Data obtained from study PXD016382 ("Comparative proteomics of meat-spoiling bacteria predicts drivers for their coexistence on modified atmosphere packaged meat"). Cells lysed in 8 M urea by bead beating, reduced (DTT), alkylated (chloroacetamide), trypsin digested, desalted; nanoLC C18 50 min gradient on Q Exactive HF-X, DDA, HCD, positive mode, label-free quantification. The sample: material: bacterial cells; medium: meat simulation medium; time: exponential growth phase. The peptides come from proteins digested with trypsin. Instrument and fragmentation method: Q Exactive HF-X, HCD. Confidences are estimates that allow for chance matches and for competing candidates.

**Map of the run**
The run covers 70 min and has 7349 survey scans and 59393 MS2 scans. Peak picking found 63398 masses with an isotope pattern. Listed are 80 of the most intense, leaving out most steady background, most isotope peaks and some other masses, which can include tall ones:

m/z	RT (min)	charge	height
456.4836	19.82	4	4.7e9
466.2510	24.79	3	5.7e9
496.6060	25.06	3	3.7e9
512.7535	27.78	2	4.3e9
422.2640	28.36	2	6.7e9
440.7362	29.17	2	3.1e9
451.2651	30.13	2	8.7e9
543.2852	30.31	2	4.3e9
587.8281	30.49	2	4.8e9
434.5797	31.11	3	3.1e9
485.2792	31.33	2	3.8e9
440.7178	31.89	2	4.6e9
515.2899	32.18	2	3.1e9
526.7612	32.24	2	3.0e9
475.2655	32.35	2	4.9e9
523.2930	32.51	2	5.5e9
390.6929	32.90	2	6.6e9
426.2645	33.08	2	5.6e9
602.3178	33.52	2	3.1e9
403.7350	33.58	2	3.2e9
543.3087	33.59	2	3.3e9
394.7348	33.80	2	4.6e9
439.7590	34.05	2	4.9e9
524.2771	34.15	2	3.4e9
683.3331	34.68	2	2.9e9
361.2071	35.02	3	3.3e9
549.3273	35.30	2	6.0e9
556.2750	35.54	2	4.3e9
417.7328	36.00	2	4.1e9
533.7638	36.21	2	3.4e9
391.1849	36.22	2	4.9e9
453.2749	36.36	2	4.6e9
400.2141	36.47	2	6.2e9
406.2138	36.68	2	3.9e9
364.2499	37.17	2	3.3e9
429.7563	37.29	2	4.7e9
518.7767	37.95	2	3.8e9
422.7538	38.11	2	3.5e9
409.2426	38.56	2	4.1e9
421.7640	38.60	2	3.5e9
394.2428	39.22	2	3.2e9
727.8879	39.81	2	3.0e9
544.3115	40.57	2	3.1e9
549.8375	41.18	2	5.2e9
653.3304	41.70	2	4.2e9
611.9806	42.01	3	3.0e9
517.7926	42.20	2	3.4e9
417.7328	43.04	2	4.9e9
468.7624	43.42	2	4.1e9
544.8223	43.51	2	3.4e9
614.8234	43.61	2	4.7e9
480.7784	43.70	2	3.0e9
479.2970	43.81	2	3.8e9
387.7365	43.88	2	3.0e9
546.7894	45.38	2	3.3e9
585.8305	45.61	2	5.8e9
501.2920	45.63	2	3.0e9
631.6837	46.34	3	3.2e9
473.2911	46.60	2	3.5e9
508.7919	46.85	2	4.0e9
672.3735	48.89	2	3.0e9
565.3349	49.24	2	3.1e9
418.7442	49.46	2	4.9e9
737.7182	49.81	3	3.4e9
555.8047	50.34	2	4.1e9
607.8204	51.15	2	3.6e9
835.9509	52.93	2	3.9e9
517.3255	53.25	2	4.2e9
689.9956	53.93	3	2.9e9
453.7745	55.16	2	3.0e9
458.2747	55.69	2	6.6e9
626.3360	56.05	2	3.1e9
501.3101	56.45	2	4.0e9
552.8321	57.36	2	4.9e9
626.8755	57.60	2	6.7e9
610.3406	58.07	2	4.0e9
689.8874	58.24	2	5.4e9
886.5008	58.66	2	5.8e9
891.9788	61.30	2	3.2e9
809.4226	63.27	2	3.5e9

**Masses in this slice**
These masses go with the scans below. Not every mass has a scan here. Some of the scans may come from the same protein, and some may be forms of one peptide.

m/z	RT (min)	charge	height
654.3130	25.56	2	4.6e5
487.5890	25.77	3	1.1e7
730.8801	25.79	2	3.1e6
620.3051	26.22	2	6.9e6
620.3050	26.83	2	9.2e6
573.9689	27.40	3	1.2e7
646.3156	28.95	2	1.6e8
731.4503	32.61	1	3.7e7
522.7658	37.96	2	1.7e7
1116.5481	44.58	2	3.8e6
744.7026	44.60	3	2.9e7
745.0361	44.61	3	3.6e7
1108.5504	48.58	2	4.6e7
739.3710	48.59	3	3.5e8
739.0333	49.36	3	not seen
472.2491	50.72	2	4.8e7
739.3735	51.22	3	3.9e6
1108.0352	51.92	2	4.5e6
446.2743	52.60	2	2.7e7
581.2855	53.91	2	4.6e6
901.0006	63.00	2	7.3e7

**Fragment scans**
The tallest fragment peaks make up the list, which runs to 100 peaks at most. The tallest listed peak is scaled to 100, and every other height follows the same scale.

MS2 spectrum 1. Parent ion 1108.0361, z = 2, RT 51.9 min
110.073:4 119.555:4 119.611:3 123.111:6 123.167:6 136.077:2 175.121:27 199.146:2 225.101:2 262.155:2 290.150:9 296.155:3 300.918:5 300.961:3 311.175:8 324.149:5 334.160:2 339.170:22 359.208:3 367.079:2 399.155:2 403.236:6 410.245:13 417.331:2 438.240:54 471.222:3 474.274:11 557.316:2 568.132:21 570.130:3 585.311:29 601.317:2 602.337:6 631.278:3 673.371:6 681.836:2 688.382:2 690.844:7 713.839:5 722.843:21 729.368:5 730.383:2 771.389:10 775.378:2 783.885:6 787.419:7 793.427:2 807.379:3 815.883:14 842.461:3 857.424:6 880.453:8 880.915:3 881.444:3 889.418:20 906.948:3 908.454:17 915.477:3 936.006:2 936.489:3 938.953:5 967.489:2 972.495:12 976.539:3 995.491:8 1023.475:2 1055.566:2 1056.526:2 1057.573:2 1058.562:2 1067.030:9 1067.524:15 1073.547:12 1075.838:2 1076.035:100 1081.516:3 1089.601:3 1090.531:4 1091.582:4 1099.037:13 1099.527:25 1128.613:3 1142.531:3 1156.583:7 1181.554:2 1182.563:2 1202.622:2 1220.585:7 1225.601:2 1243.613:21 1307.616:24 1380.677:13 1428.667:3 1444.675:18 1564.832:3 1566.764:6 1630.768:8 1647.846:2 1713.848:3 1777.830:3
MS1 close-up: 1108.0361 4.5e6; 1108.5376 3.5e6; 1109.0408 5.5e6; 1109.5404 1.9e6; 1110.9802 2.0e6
Possible identities:
* [Gln->pyro-Glu]-QNIVFWHSM[Oxidation]TGQNAQAIDR [0.99]
Annotated peaks:
110.073	imm H
175.121	y1
225.101	internal-HS
290.150	y2
296.155	internal-WH-CO
311.175	a3
324.149	internal-WH
334.160	internal-FW
339.170	b3
403.236	y3
410.245	a4
438.240	b4
471.222	internal-FWH
474.274	y4
557.316	a5
585.311	b5
602.337	y5
673.371	y6
690.844	y13-CH4SO++
713.839	y13-H2O++
722.843	y13++
771.389	b6
783.885	y14-CH4SO++
787.419	y7
807.379	b14++
815.883	y14++
857.424	y15-CH4SO++
880.453	a7
889.418	y15++
908.454	b7
915.477	y8
938.953	y16++
967.489	a8
972.495	y9
995.491	b8
1056.526	y10-NH3
1073.547	y10
1076.035	precursor-CH4SO++
1099.037	precursor-H2O++
1099.527	precursor-NH3++
1142.531	b9
1156.583	y11-CH4SO
1220.585	y11
1243.613	y12-CH4SO
1307.616	y12
1380.677	y13-CH4SO
1428.667	b12
1444.675	y13
1566.764	y14-CH4SO
1630.768	y14
1777.830	y15

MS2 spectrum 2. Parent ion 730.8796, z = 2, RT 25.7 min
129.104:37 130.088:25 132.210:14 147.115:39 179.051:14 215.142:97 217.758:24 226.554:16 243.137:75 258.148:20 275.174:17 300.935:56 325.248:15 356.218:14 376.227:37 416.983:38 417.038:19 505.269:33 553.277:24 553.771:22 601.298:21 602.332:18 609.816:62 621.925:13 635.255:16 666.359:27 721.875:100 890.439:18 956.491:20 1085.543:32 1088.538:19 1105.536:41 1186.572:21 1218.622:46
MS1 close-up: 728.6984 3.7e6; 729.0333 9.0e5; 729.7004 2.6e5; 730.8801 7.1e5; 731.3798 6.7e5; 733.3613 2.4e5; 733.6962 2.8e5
Possible identities:
* EILTNNRDETQK [0.99]
Annotated peaks:
129.104	y1-H2O
130.088	y1-NH3
147.115	y1
215.142	a2
243.137	b2
258.148	y2-NH3
275.174	y2
356.218	b3
376.227	y3
505.269	y4
553.277	y9++
601.298	y10-NH3++
609.816	y10++
666.359	y11++
721.875	precursor-H2O++
890.439	y7
956.491	b8
1085.543	b9
1105.536	y9
1186.572	b10
1218.622	y10

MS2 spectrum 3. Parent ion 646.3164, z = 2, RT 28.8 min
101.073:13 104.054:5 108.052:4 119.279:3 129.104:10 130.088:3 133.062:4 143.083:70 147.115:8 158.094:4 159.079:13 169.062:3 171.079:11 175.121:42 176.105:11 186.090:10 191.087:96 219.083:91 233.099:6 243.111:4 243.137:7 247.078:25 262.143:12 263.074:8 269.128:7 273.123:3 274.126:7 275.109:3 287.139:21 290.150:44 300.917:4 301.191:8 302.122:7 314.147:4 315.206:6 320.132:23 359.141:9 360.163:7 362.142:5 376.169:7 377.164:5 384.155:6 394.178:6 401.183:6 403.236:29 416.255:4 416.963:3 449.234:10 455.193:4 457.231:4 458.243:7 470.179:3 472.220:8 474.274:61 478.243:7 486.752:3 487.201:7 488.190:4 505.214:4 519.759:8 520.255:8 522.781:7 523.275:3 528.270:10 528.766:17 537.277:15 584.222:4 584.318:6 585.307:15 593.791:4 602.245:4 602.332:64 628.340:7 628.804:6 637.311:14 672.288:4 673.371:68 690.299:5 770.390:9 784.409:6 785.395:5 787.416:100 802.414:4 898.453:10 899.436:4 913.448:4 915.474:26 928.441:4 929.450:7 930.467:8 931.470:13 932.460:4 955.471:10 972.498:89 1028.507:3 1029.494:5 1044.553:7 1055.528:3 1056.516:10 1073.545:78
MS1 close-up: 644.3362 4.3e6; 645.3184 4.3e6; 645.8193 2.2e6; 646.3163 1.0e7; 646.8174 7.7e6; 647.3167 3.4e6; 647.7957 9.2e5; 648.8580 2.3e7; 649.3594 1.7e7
Against scan 1, this peptide measures about 923.44 Da lighter. Recurring here: that scan's y3, y4, y5, y6, y7, y8, y9 and y10. Moved by the same mass: that scan's b12 to 505.214 (b5 here).
Possible identities:
* SMTGQNAQAIDR [0.99]
Annotated peaks:
101.073	imm Q
104.054	imm M
158.094	y1-NH3
159.079	internal-TG
175.121	y1
186.090	internal-GQ
191.087	a2
219.083	b2
233.099	internal-MT
243.111	internal-QN
269.128	internal-TGQ-H2O
273.123	y2-NH3
287.139	internal-TGQ
290.150	y2
302.122	b3-H2O
320.132	b3
359.141	b4-H2O
401.183	internal-TGQN
403.236	y3
449.234	y8-H2O++
458.243	y8++
474.274	y4
478.243	y9-NH3++
486.752	y9++
487.201	b5-H2O
488.190	b5-NH3
505.214	b5
528.270	y10-H2O++
528.766	y10-NH3++
537.277	y10++
584.318	y5-H2O
585.307	y5-NH3
593.791	y11-H2O++
602.332	y5
637.311	precursor-H2O++
672.288	b7-H2O
673.371	y6
690.299	b7
770.390	y7-NH3
787.416	y7
898.453	y8-NH3
915.474	y8
955.471	y9-NH3
972.498	y9
1055.528	y10-H2O
1056.516	y10-NH3
1073.545	y10

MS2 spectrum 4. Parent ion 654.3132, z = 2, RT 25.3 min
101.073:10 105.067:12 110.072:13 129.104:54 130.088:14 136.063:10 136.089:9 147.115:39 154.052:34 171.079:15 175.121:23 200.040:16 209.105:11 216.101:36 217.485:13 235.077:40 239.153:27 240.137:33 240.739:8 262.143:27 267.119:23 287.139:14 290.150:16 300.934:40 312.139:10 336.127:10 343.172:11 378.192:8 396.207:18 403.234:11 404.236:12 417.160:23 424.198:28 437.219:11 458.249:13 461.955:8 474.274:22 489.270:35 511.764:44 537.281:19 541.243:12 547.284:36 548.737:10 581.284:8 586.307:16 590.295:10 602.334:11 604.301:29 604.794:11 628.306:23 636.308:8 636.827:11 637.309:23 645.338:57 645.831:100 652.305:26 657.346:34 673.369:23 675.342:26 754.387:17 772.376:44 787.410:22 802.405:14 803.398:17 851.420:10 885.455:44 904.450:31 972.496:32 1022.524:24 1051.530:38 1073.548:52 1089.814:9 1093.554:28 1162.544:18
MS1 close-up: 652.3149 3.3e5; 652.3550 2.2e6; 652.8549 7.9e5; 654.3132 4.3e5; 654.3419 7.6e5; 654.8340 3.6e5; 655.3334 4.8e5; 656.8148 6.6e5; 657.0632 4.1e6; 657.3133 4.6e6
Against scan 3, the neutral mass is about 15.99 Da heavier. Recurring here: that scan's y3, y4, y5, y6, y7, y9, y10 and y10++. Shifted by that mass: scan 3's b2 to 235.077, b3 to 336.127.
Possible identities:
* SM[Oxidation]TGQNAQAIDR [0.99]
Annotated peaks:
101.073	imm Q
171.079	b2-CH4SO
175.121	y1
235.077	b2
290.150	y2
336.127	b3
403.234	y3
474.274	y4
537.281	y10++
602.334	y5
673.369	y6
787.410	y7
972.496	y9
1073.548	y10

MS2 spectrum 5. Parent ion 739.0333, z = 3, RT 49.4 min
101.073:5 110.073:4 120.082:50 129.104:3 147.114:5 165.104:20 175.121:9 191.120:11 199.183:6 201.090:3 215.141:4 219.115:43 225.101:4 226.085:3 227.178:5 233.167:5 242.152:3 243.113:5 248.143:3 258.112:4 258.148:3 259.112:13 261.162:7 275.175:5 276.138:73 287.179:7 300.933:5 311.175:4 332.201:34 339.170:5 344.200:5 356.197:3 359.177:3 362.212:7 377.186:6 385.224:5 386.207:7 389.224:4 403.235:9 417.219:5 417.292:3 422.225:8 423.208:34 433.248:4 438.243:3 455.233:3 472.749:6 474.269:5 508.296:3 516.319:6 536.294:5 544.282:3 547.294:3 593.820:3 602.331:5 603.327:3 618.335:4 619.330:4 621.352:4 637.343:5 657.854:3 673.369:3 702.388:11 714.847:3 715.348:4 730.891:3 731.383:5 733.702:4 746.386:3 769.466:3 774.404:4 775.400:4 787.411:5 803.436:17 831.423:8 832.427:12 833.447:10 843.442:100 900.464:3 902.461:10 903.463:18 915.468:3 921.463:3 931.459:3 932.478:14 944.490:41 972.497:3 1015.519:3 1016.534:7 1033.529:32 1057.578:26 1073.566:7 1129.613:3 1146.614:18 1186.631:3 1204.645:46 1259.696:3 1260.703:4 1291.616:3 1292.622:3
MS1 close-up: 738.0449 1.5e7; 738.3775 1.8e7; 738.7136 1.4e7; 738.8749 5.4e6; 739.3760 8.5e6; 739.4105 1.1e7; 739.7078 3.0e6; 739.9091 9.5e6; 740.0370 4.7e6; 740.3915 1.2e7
Same neutral mass as scan 1, in a different charge state, but 3 min earlier. The peaks in common include that scan's y1, y3, y4, y5, y6, y7, y8 and y9.
Possible identities:
* [Gln->pyro-Glu]-QNIVFWHSM[Oxidation]TGQNAQAIDR [0.85]
Annotated peaks:
101.073	imm Q
110.073	imm H
120.082	imm F
175.121	y1
226.085	b2
311.175	a3
339.170	b3
385.224	y3-H2O
386.207	y3-NH3
403.235	y3
438.243	b4
474.269	y4
602.331	y5
673.369	y6
787.411	y7
915.468	y8
972.497	y9
Probable second peptide in the scan: FAILTETGEIQQK (2+, m/z 739.41): y1 147.114, b2 219.115, y2 275.175, b3 332.201, y4 516.319, y6 702.388, y7 803.436, b8 833.447, y8 932.478, y9 1033.529, y10 1146.614, y11 1259.696

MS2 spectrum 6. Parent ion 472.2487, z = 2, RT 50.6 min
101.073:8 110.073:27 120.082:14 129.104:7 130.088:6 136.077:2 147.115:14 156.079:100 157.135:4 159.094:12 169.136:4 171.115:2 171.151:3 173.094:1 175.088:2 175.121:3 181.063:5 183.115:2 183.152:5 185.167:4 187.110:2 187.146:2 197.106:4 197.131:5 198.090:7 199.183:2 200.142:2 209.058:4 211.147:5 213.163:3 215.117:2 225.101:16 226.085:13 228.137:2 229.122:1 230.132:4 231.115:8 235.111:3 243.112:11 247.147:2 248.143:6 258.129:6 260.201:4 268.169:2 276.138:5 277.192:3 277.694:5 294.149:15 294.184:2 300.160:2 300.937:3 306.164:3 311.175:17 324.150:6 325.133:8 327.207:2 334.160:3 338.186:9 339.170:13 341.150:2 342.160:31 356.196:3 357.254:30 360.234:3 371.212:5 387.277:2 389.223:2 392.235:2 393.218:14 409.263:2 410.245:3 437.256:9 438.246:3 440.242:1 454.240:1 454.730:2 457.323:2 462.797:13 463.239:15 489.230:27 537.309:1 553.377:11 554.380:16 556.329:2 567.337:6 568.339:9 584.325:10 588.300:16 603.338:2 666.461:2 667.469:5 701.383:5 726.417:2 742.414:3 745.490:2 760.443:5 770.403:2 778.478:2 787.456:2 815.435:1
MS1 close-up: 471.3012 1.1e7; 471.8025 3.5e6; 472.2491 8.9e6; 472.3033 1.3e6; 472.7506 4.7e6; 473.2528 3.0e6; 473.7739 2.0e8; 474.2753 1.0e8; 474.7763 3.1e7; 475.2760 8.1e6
Possible identities:
* QNIVFWH [0.99]
Annotated peaks:
101.073	a1
110.073	imm H
120.082	imm F
156.079	y1
159.094	imm W
185.167	internal-IV-CO
200.142	internal-NI-CO
213.163	internal-IV
215.117	a2
225.101	b2-H2O
226.085	b2-NH3
228.137	internal-NI
243.112	b2
247.147	internal-VF
306.164	internal-FW-CO
324.150	y2-H2O
327.207	internal-NIV
334.160	internal-FW
338.186	b3-H2O
339.170	b3-NH3
342.160	y2
356.196	b3
360.234	internal-IVF
437.256	b4-H2O
463.239	precursor-H2O++
489.230	y3
584.325	b5-H2O
588.300	y4
701.383	y5
770.403	b6-H2O
815.435	y6

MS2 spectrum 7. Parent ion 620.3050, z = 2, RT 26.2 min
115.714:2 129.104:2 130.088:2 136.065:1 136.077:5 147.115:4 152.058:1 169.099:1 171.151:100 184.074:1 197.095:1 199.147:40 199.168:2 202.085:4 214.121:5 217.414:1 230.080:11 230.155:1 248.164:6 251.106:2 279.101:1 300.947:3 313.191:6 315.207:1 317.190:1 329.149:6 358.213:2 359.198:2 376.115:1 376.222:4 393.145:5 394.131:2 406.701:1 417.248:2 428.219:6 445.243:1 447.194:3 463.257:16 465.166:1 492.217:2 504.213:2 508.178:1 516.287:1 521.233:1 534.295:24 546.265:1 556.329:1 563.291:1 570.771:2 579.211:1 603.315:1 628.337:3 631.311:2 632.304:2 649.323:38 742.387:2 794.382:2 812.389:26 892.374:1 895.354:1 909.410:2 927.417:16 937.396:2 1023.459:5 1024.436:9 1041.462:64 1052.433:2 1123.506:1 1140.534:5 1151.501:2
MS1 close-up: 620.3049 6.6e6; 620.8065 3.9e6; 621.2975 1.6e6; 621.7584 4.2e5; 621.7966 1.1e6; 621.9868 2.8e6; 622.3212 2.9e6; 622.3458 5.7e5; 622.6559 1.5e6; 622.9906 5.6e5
Possible identities:
* VVNDYN[Deamidated]ASQTK [0.99]
Annotated peaks:
129.104	y1-H2O
130.088	y1-NH3
136.077	imm Y
147.115	y1
171.151	a2
199.147	b2
202.085	internal-ND-CO
214.121	internal-VN
230.080	internal-ND
230.155	y2-H2O
248.164	y2
251.106	internal-DY-CO
279.101	internal-DY
313.191	b3
329.149	internal-VND
358.213	y3-H2O
359.198	y3-NH3
376.222	y3
393.145	internal-NDY
394.131	internal-DYN[Deamidated]
406.701	y7++
428.219	b4
445.243	y4-H2O
463.257	y4
465.166	internal-DYN[Deamidated]A
492.217	internal-VNDY
516.287	y5-H2O
521.233	y9++
534.295	y5
570.771	y10++
631.311	y6-H2O
649.323	y6
794.382	y7-H2O
812.389	y7
909.410	y8-H2O
927.417	y8
1023.459	y9-H2O
1024.436	y9-NH3
1041.462	y9
1123.506	y10-NH3
1140.534	y10

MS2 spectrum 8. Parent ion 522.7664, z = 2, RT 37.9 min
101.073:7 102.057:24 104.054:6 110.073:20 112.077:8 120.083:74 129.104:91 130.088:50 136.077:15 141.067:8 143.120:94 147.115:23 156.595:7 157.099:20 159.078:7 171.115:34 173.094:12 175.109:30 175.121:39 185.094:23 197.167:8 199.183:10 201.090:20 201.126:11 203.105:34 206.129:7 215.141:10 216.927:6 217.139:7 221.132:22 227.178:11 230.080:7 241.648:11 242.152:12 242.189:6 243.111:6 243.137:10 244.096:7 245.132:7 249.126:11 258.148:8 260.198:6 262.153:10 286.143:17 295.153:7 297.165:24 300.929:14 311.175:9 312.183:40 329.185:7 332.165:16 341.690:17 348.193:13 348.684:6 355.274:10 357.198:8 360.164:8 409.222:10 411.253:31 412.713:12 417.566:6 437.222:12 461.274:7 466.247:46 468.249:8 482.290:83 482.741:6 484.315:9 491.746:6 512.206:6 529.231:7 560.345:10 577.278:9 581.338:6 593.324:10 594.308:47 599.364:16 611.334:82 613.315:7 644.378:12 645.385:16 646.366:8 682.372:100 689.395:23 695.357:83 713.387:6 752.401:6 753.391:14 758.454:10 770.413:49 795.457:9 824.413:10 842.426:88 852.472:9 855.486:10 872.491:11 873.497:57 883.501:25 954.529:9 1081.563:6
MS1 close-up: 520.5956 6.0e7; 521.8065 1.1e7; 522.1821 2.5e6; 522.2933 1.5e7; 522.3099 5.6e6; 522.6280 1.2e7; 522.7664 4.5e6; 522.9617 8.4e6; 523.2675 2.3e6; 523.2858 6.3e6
Possible identities:
* TTFTQGFSR [0.99]
Annotated peaks:
101.073	imm Q
120.083	imm F
175.109	a2
175.121	y1
185.094	b2-H2O
203.105	b2
262.153	y2
332.165	b3-H2O
409.222	y3
412.713	y7-H2O++
466.247	y4
577.278	y5-NH3
594.308	y5
695.357	y6
824.413	y7-H2O
842.426	y7

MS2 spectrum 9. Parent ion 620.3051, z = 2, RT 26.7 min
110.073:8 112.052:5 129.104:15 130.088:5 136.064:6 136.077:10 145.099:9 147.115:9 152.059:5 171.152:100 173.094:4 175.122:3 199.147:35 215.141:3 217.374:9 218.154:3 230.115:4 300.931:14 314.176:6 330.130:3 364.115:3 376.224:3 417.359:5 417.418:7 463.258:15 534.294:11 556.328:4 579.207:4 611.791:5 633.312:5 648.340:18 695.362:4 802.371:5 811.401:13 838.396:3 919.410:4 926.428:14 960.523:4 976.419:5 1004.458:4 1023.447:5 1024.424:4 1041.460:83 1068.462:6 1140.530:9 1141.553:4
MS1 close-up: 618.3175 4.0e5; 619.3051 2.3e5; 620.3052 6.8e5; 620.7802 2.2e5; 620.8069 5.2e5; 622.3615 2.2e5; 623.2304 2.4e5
The same precursor as scan 7 and at about the same time. A modification may sit on another residue here, which would move the fragments between the two sites. Recurring here: that scan's b2, y1, y3, y4, y5, y9 and y10.
Possible identities:
* VVN[Deamidated]DYNASQTK [0.99]
Annotated peaks:
129.104	y1-H2O
130.088	y1-NH3
136.077	imm Y
147.115	y1
171.152	a2
199.147	b2
230.115	internal-QT
314.176	b3
376.224	y3
463.258	y4
534.294	y5
611.791	precursor-NH3++
648.340	y6
811.401	y7
926.428	y8
1023.447	y9-H2O
1024.424	y9-NH3
1041.460	y9
1140.530	y10

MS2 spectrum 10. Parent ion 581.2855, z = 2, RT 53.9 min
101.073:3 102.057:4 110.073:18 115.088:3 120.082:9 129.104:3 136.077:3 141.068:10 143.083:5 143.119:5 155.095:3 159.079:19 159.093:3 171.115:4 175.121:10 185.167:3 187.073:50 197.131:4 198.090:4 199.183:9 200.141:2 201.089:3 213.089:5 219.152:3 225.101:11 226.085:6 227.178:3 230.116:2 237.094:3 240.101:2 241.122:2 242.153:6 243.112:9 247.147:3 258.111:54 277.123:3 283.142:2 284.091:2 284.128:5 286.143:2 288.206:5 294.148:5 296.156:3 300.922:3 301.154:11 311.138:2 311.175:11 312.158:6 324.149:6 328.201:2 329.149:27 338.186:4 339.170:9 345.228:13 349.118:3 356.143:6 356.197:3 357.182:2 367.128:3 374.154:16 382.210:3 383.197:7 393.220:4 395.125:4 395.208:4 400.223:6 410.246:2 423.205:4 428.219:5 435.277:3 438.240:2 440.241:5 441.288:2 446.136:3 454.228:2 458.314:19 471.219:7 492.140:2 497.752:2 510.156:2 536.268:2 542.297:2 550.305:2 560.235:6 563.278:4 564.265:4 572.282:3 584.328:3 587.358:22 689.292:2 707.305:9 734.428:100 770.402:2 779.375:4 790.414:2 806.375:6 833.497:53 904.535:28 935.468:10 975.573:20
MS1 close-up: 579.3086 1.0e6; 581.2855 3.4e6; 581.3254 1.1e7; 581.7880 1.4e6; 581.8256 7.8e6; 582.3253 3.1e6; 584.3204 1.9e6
Against scan 6, the neutral mass is about 218.07 Da heavier. The peaks in common include scan 6's b2 and b3. Moved by the same mass: that scan's y1 to 374.154 (y3 here), y2 to 560.235 (y4 here), y3 to 707.305 (y5 here), y4 to 806.375 (y6 here).
Possible identities:
* QNIVFWHSM [0.99]
Annotated peaks:
101.073	a1
110.073	imm H
120.082	imm F
159.093	imm W
225.101	b2-H2O
226.085	b2-NH3
237.094	y2
243.112	b2
328.201	a3
338.186	b3-H2O
339.170	b3-NH3
356.143	y3-H2O
356.197	b3
374.154	y3
438.240	b4-NH3
497.752	b8-H2O++
560.235	y4
572.282	precursor-H2O++
584.328	b5-H2O
689.292	y5-H2O
707.305	y5
770.402	b6-H2O
806.375	y6

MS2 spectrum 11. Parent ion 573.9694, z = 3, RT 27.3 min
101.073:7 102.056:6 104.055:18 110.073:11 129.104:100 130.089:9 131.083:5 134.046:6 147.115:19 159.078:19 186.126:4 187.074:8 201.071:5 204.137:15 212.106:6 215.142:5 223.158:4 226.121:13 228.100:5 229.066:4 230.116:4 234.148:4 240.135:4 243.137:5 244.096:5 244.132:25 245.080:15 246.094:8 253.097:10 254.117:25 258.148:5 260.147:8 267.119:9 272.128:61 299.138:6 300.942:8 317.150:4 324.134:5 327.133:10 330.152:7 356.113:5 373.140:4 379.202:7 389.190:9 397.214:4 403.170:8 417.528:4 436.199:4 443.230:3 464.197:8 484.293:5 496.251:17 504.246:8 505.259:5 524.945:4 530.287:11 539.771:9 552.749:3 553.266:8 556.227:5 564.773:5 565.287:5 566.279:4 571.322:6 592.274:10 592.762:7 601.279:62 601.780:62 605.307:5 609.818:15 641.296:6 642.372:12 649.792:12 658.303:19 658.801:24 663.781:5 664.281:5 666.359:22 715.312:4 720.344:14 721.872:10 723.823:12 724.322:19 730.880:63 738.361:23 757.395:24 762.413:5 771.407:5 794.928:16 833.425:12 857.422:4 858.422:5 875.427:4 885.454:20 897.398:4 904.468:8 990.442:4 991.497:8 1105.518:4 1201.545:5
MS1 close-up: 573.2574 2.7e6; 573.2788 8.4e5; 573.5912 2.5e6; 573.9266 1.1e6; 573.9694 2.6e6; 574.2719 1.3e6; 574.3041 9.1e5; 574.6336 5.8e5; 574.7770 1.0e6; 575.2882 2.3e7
Relative to scan 2, this peptide measures about 259.14 Da heavier. Recurring here: scan 2's y1, y4, y9++, y10++ and y11++.
Possible identities:
* MKEILTNNRDETQK [0.95]
Annotated peaks:
101.073	imm Q
102.056	imm E
104.055	imm M
129.104	y1-H2O
130.089	y1-NH3
147.115	y1
244.132	y4-H2O++
258.148	y2-NH3
260.147	b2
389.190	b3
505.259	y4
530.287	y13+++
553.266	y9++
609.818	y10++
666.359	y11++
721.872	y12-H2O++
730.880	y12++
794.928	y13++

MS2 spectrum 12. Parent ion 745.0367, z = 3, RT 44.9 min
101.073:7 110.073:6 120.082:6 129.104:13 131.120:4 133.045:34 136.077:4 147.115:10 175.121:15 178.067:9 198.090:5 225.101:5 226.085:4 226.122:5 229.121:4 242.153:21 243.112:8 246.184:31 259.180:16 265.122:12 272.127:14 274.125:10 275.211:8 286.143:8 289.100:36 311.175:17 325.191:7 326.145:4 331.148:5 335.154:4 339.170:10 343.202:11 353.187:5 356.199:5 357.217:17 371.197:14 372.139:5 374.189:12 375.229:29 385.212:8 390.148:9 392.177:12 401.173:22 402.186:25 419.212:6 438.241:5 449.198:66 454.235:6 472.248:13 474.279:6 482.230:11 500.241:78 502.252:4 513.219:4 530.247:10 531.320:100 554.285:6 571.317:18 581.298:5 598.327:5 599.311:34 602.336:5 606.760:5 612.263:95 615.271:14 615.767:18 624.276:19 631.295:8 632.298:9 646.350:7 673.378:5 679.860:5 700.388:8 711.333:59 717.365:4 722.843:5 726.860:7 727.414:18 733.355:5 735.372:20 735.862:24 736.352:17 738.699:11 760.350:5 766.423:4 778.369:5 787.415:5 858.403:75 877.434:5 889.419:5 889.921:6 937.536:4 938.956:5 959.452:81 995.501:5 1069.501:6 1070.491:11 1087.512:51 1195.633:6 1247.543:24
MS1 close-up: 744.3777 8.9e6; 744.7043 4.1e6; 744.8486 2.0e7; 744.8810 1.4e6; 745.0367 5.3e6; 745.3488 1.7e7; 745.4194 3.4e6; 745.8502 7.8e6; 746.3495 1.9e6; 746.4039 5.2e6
Possible identities:
* QNIVFWHSM[Oxidation]TGQNAQAIDR with an M+1 precursor [0.90]
Annotated peaks:
101.073	a1
110.073	imm H
120.082	imm F
175.121	y1
225.101	b2-H2O
226.085	b2-NH3
243.112	b2
339.170	b3-NH3
356.199	b3
438.241	b4-NH3
454.235	b7-H2O++
602.336	b5
673.378	y6
722.843	y13++
738.699	precursor-H2O+++
787.415	y7
889.419	y15++
889.921	y15++ 13C
938.956	y16++
995.501	y17++

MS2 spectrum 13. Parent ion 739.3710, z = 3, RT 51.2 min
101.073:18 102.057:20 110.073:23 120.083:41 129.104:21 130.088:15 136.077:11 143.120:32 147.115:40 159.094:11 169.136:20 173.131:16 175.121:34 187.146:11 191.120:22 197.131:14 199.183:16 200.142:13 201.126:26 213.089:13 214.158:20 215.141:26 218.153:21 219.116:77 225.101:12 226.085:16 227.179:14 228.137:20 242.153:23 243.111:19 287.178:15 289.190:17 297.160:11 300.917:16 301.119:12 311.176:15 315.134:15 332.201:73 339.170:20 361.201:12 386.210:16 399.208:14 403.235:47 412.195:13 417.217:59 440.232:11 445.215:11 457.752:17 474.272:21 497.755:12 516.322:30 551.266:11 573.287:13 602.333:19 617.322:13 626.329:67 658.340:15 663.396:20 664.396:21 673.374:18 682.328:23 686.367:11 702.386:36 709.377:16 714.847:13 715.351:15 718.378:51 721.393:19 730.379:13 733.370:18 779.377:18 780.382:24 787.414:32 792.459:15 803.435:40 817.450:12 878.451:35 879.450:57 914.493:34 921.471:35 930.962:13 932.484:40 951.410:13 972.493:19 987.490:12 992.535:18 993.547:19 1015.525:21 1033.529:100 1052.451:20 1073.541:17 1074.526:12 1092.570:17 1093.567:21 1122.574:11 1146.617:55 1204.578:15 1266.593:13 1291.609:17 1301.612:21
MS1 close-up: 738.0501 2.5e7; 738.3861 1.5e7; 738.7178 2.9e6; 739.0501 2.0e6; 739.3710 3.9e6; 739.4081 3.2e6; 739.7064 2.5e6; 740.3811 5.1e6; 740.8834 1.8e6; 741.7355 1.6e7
Compared with scan 3, this peptide measures about 924.47 Da heavier. Recurring here: scan 3's y1, y3, y4, y6, y7, y9 and y10.
Possible identities:
* QNIVFWHSMTGQNAQAIDR [0.99]
Annotated peaks:
101.073	a1
110.073	imm H
120.083	imm F
159.094	imm W
175.121	y1
225.101	b2-H2O
226.085	b2-NH3
243.111	b2
339.170	b3-NH3
386.210	y3-NH3
403.235	y3
474.272	y4
497.755	b8-H2O++
602.333	b5
673.374	y6
714.847	y13++
715.351	b12++
733.370	precursor-H2O+++
787.414	y7
930.962	y16++
972.493	y9
987.490	y17++
1073.541	y10
1204.578	y11
1291.609	y12
1301.612	b11

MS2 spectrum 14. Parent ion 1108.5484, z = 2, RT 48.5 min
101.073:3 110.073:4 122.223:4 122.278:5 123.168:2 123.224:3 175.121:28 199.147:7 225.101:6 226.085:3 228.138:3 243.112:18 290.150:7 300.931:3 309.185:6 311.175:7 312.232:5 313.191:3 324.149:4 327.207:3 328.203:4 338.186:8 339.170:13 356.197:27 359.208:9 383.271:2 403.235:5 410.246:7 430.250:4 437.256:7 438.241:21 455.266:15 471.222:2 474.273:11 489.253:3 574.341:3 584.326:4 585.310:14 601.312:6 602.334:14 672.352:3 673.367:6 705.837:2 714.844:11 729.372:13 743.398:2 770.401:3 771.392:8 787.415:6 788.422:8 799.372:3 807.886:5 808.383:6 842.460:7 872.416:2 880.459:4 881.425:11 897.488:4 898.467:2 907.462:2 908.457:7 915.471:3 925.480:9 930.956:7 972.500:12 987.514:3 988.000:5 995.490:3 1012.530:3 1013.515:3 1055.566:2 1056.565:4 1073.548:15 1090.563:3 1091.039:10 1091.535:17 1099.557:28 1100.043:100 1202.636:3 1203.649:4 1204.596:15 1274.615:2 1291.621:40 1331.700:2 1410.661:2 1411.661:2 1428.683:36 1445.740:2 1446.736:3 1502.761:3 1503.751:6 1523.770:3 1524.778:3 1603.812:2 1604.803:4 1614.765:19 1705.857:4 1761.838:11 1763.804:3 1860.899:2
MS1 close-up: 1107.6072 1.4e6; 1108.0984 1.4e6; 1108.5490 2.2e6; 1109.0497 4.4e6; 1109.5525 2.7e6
The same neutral mass as scan 13, at another charge, but 3 min earlier. The peaks in common include scan 13's y6, y7, y9, y10, y11, y12, y13++ and y16++.
Possible identities:
* QNIVFWHSMTGQNAQAIDR [0.99]
Annotated peaks:
101.073	a1
110.073	imm H
175.121	y1
225.101	b2-H2O
226.085	b2-NH3
228.138	internal-NI
243.112	b2
290.150	y2
313.191	internal-QAI
324.149	internal-WH
327.207	internal-NIV
328.203	a3
338.186	b3-H2O
339.170	b3-NH3
356.197	b3
403.235	y3
437.256	b4-H2O
438.241	b4-NH3
455.266	b4
471.222	internal-FWH
474.273	y4
574.341	a5
584.326	b5-H2O
585.310	b5-NH3
602.334	b5
673.367	y6
705.837	y13-H2O++
714.844	y13++
770.401	b6-H2O
771.392	b6-NH3
787.415	y7
788.422	b6
799.372	b14-NH3++
807.886	b14++
808.383	b14++ 13C
872.416	y15-H2O++
881.425	y15++
897.488	a7
907.462	b7-H2O
908.457	b7-NH3
915.471	y8
925.480	b7
930.956	y16++
972.500	y9
995.490	b8-NH3
1073.548	y10
1100.043	precursor-NH3++
1204.596	y11
1291.621	y12
1410.661	y13-H2O
1411.661	y13-H2O 13C
1428.683	y13
1614.765	b14
1761.838	y15
1860.899	y16
Probable second peptide in the scan: VVIAQTTGNQFNVIGAGNAPSR (2+, m/z 1107.59): b2 199.147, b3 312.232, y3 359.208, b4 383.271, y6 601.312, y7 672.352, y8 729.372, y9 842.460, y11 1055.566, y12 1202.636

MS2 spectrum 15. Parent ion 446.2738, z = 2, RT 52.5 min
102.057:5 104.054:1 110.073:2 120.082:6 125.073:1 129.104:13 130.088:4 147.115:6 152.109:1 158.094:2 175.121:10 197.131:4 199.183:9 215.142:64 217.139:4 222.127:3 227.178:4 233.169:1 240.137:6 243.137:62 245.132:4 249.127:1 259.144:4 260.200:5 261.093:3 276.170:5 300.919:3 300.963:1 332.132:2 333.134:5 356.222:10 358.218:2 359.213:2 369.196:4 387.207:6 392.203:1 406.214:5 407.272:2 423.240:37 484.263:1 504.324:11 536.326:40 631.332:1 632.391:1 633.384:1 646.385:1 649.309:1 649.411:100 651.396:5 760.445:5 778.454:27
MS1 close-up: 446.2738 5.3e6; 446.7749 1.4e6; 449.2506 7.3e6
Possible identities:
* LELIFTR [0.99]
Annotated peaks:
102.057	imm E
120.082	imm F
158.094	y1-NH3
175.121	y1
199.183	internal-LI-CO
215.142	a2
227.178	internal-LI
243.137	b2
249.127	internal-FT
259.144	y2-NH3
276.170	y2
356.222	b3
406.214	y3-NH3
423.240	y3
536.326	y4
632.391	y5-NH3
649.411	y5
760.445	y6-H2O
778.454	y6

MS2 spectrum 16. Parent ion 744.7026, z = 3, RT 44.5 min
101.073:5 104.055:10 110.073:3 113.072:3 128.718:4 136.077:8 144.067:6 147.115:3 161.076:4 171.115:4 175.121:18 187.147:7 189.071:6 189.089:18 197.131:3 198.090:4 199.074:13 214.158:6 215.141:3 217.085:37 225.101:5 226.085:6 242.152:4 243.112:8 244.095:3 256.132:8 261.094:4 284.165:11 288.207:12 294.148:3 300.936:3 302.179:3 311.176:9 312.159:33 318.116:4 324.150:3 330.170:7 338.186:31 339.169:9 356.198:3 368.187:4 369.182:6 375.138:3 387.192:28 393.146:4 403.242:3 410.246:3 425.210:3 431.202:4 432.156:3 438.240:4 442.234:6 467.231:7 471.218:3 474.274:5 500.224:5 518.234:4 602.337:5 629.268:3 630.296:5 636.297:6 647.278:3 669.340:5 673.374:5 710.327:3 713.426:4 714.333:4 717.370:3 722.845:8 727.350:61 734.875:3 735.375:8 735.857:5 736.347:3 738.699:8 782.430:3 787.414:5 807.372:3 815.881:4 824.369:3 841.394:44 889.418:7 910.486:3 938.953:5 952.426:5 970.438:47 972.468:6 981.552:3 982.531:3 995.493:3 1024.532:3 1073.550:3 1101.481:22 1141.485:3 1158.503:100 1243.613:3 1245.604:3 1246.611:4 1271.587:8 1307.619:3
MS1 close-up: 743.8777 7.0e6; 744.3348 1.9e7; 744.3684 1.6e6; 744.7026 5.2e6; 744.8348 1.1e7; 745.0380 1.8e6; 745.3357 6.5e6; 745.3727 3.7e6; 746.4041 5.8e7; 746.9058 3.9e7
Compared with scan 13, this peptide measures about 15.99 Da heavier. Shared peaks include scan 13's b2, b5, y1, y4, y6, y7 and y10. Moved by the same mass, divided by the ion's charge: that scan's y12 to 1307.619, y13++ to 722.845, y16++ to 938.953, y17++ to 995.493.
Possible identities:
* QNIVFWHSM[Oxidation]TGQNAQAIDR [0.98]
Annotated peaks:
101.073	a1
104.055	imm M
110.073	imm H
175.121	y1
225.101	b2-H2O
226.085	b2-NH3
243.112	b2
338.186	b3-H2O
339.169	b3-NH3
356.198	b3
393.146	internal-SM[Oxidation]TG
438.240	b4-NH3
471.218	internal-FWH
474.274	y4
602.337	b5
673.374	y6
714.333	b12-H2O++
722.845	y13++
738.699	precursor-H2O+++
787.414	y7
807.372	b14-NH3++
815.881	b14++
889.418	y15++
938.953	y16++
995.493	y17++
1073.550	y10
1243.613	y12-CH4SO
1307.619	y12
Probable second peptide in the scan: DTIGMENPYEYR (2+, m/z 744.34): b2 217.085, b3 330.170, b4 387.192, y3 467.231, b5 518.234, y4 630.296, b6 647.278, y5 727.350, y6 841.394, y7 970.438, y8 1101.481, y9 1158.503, y10 1271.587

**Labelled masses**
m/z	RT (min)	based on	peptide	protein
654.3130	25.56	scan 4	SM[Oxidation]TGQNAQAIDR	Glycerol-3-phosphate ABC transporter, periplasmic glycerol-3-phosphate-binding protein (TC 3.A.1.1.3) (A0ABM9V692)
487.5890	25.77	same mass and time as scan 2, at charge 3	EILTNNRDETQK	tsaE
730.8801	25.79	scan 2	EILTNNRDETQK	tsaE
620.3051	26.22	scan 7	VVNDYN[Deamidated]ASQTK	Glycerol-3-phosphate ABC transporter, periplasmic glycerol-3-phosphate-binding protein (TC 3.A.1.1.3) (A0ABM9V692)
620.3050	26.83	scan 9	VVN[Deamidated]DYNASQTK	Glycerol-3-phosphate ABC transporter, periplasmic glycerol-3-phosphate-binding protein (TC 3.A.1.1.3) (A0ABM9V692)
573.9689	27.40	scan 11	MKEILTNNRDETQK	tsaE
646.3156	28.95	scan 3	SMTGQNAQAIDR	Glycerol-3-phosphate ABC transporter, periplasmic glycerol-3-phosphate-binding protein (TC 3.A.1.1.3) (A0ABM9V692)
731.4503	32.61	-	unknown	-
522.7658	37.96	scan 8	TTFTQGFSR	tsaE
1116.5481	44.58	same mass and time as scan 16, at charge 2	QNIVFWHSM[Oxidation]TGQNAQAIDR	Glycerol-3-phosphate ABC transporter, periplasmic glycerol-3-phosphate-binding protein (TC 3.A.1.1.3) (A0ABM9V692)
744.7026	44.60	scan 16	QNIVFWHSM[Oxidation]TGQNAQAIDR	Glycerol-3-phosphate ABC transporter, periplasmic glycerol-3-phosphate-binding protein (TC 3.A.1.1.3) (A0ABM9V692)
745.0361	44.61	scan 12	QNIVFWHSM[Oxidation]TGQNAQAIDR with an M+1 precursor	Glycerol-3-phosphate ABC transporter, periplasmic glycerol-3-phosphate-binding protein (TC 3.A.1.1.3) (A0ABM9V692)
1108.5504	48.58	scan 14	QNIVFWHSMTGQNAQAIDR	Glycerol-3-phosphate ABC transporter, periplasmic glycerol-3-phosphate-binding protein (TC 3.A.1.1.3) (A0ABM9V692)
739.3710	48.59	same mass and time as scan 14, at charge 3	QNIVFWHSMTGQNAQAIDR	Glycerol-3-phosphate ABC transporter, periplasmic glycerol-3-phosphate-binding protein (TC 3.A.1.1.3) (A0ABM9V692)
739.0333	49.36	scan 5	[Gln->pyro-Glu]-QNIVFWHSM[Oxidation]TGQNAQAIDR	Glycerol-3-phosphate ABC transporter, periplasmic glycerol-3-phosphate-binding protein (TC 3.A.1.1.3) (A0ABM9V692)
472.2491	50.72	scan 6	QNIVFWH	Glycerol-3-phosphate ABC transporter, periplasmic glycerol-3-phosphate-binding protein (TC 3.A.1.1.3) (A0ABM9V692)
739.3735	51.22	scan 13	QNIVFWHSMTGQNAQAIDR	Glycerol-3-phosphate ABC transporter, periplasmic glycerol-3-phosphate-binding protein (TC 3.A.1.1.3) (A0ABM9V692)
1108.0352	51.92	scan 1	[Gln->pyro-Glu]-QNIVFWHSM[Oxidation]TGQNAQAIDR	Glycerol-3-phosphate ABC transporter, periplasmic glycerol-3-phosphate-binding protein (TC 3.A.1.1.3) (A0ABM9V692)
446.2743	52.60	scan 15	LELIFTR	tsaE
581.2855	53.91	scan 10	QNIVFWHSM	Glycerol-3-phosphate ABC transporter, periplasmic glycerol-3-phosphate-binding protein (TC 3.A.1.1.3) (A0ABM9V692)
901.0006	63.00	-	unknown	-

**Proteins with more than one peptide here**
- Scans 1, 3, 4, 5, 6, 7, 9, 10, 12, 13, 14 and 16: 5 peptides of Glycerol-3-phosphate ABC transporter, periplasmic glycerol-3-phosphate-binding protein (TC 3.A.1.1.3) (C122C_0020, A0ABM9V692). These scans cover residues 33-62 of its 442 residues.
- Scans 2, 8, 11 and 15: 4 peptides of tRNA threonylcarbamoyladenosine biosynthesis protein TsaE (tsaE, A0A9Q3SUW1). These scans cover residues 1-14, 40-48 and 119-125 of its 149 residues.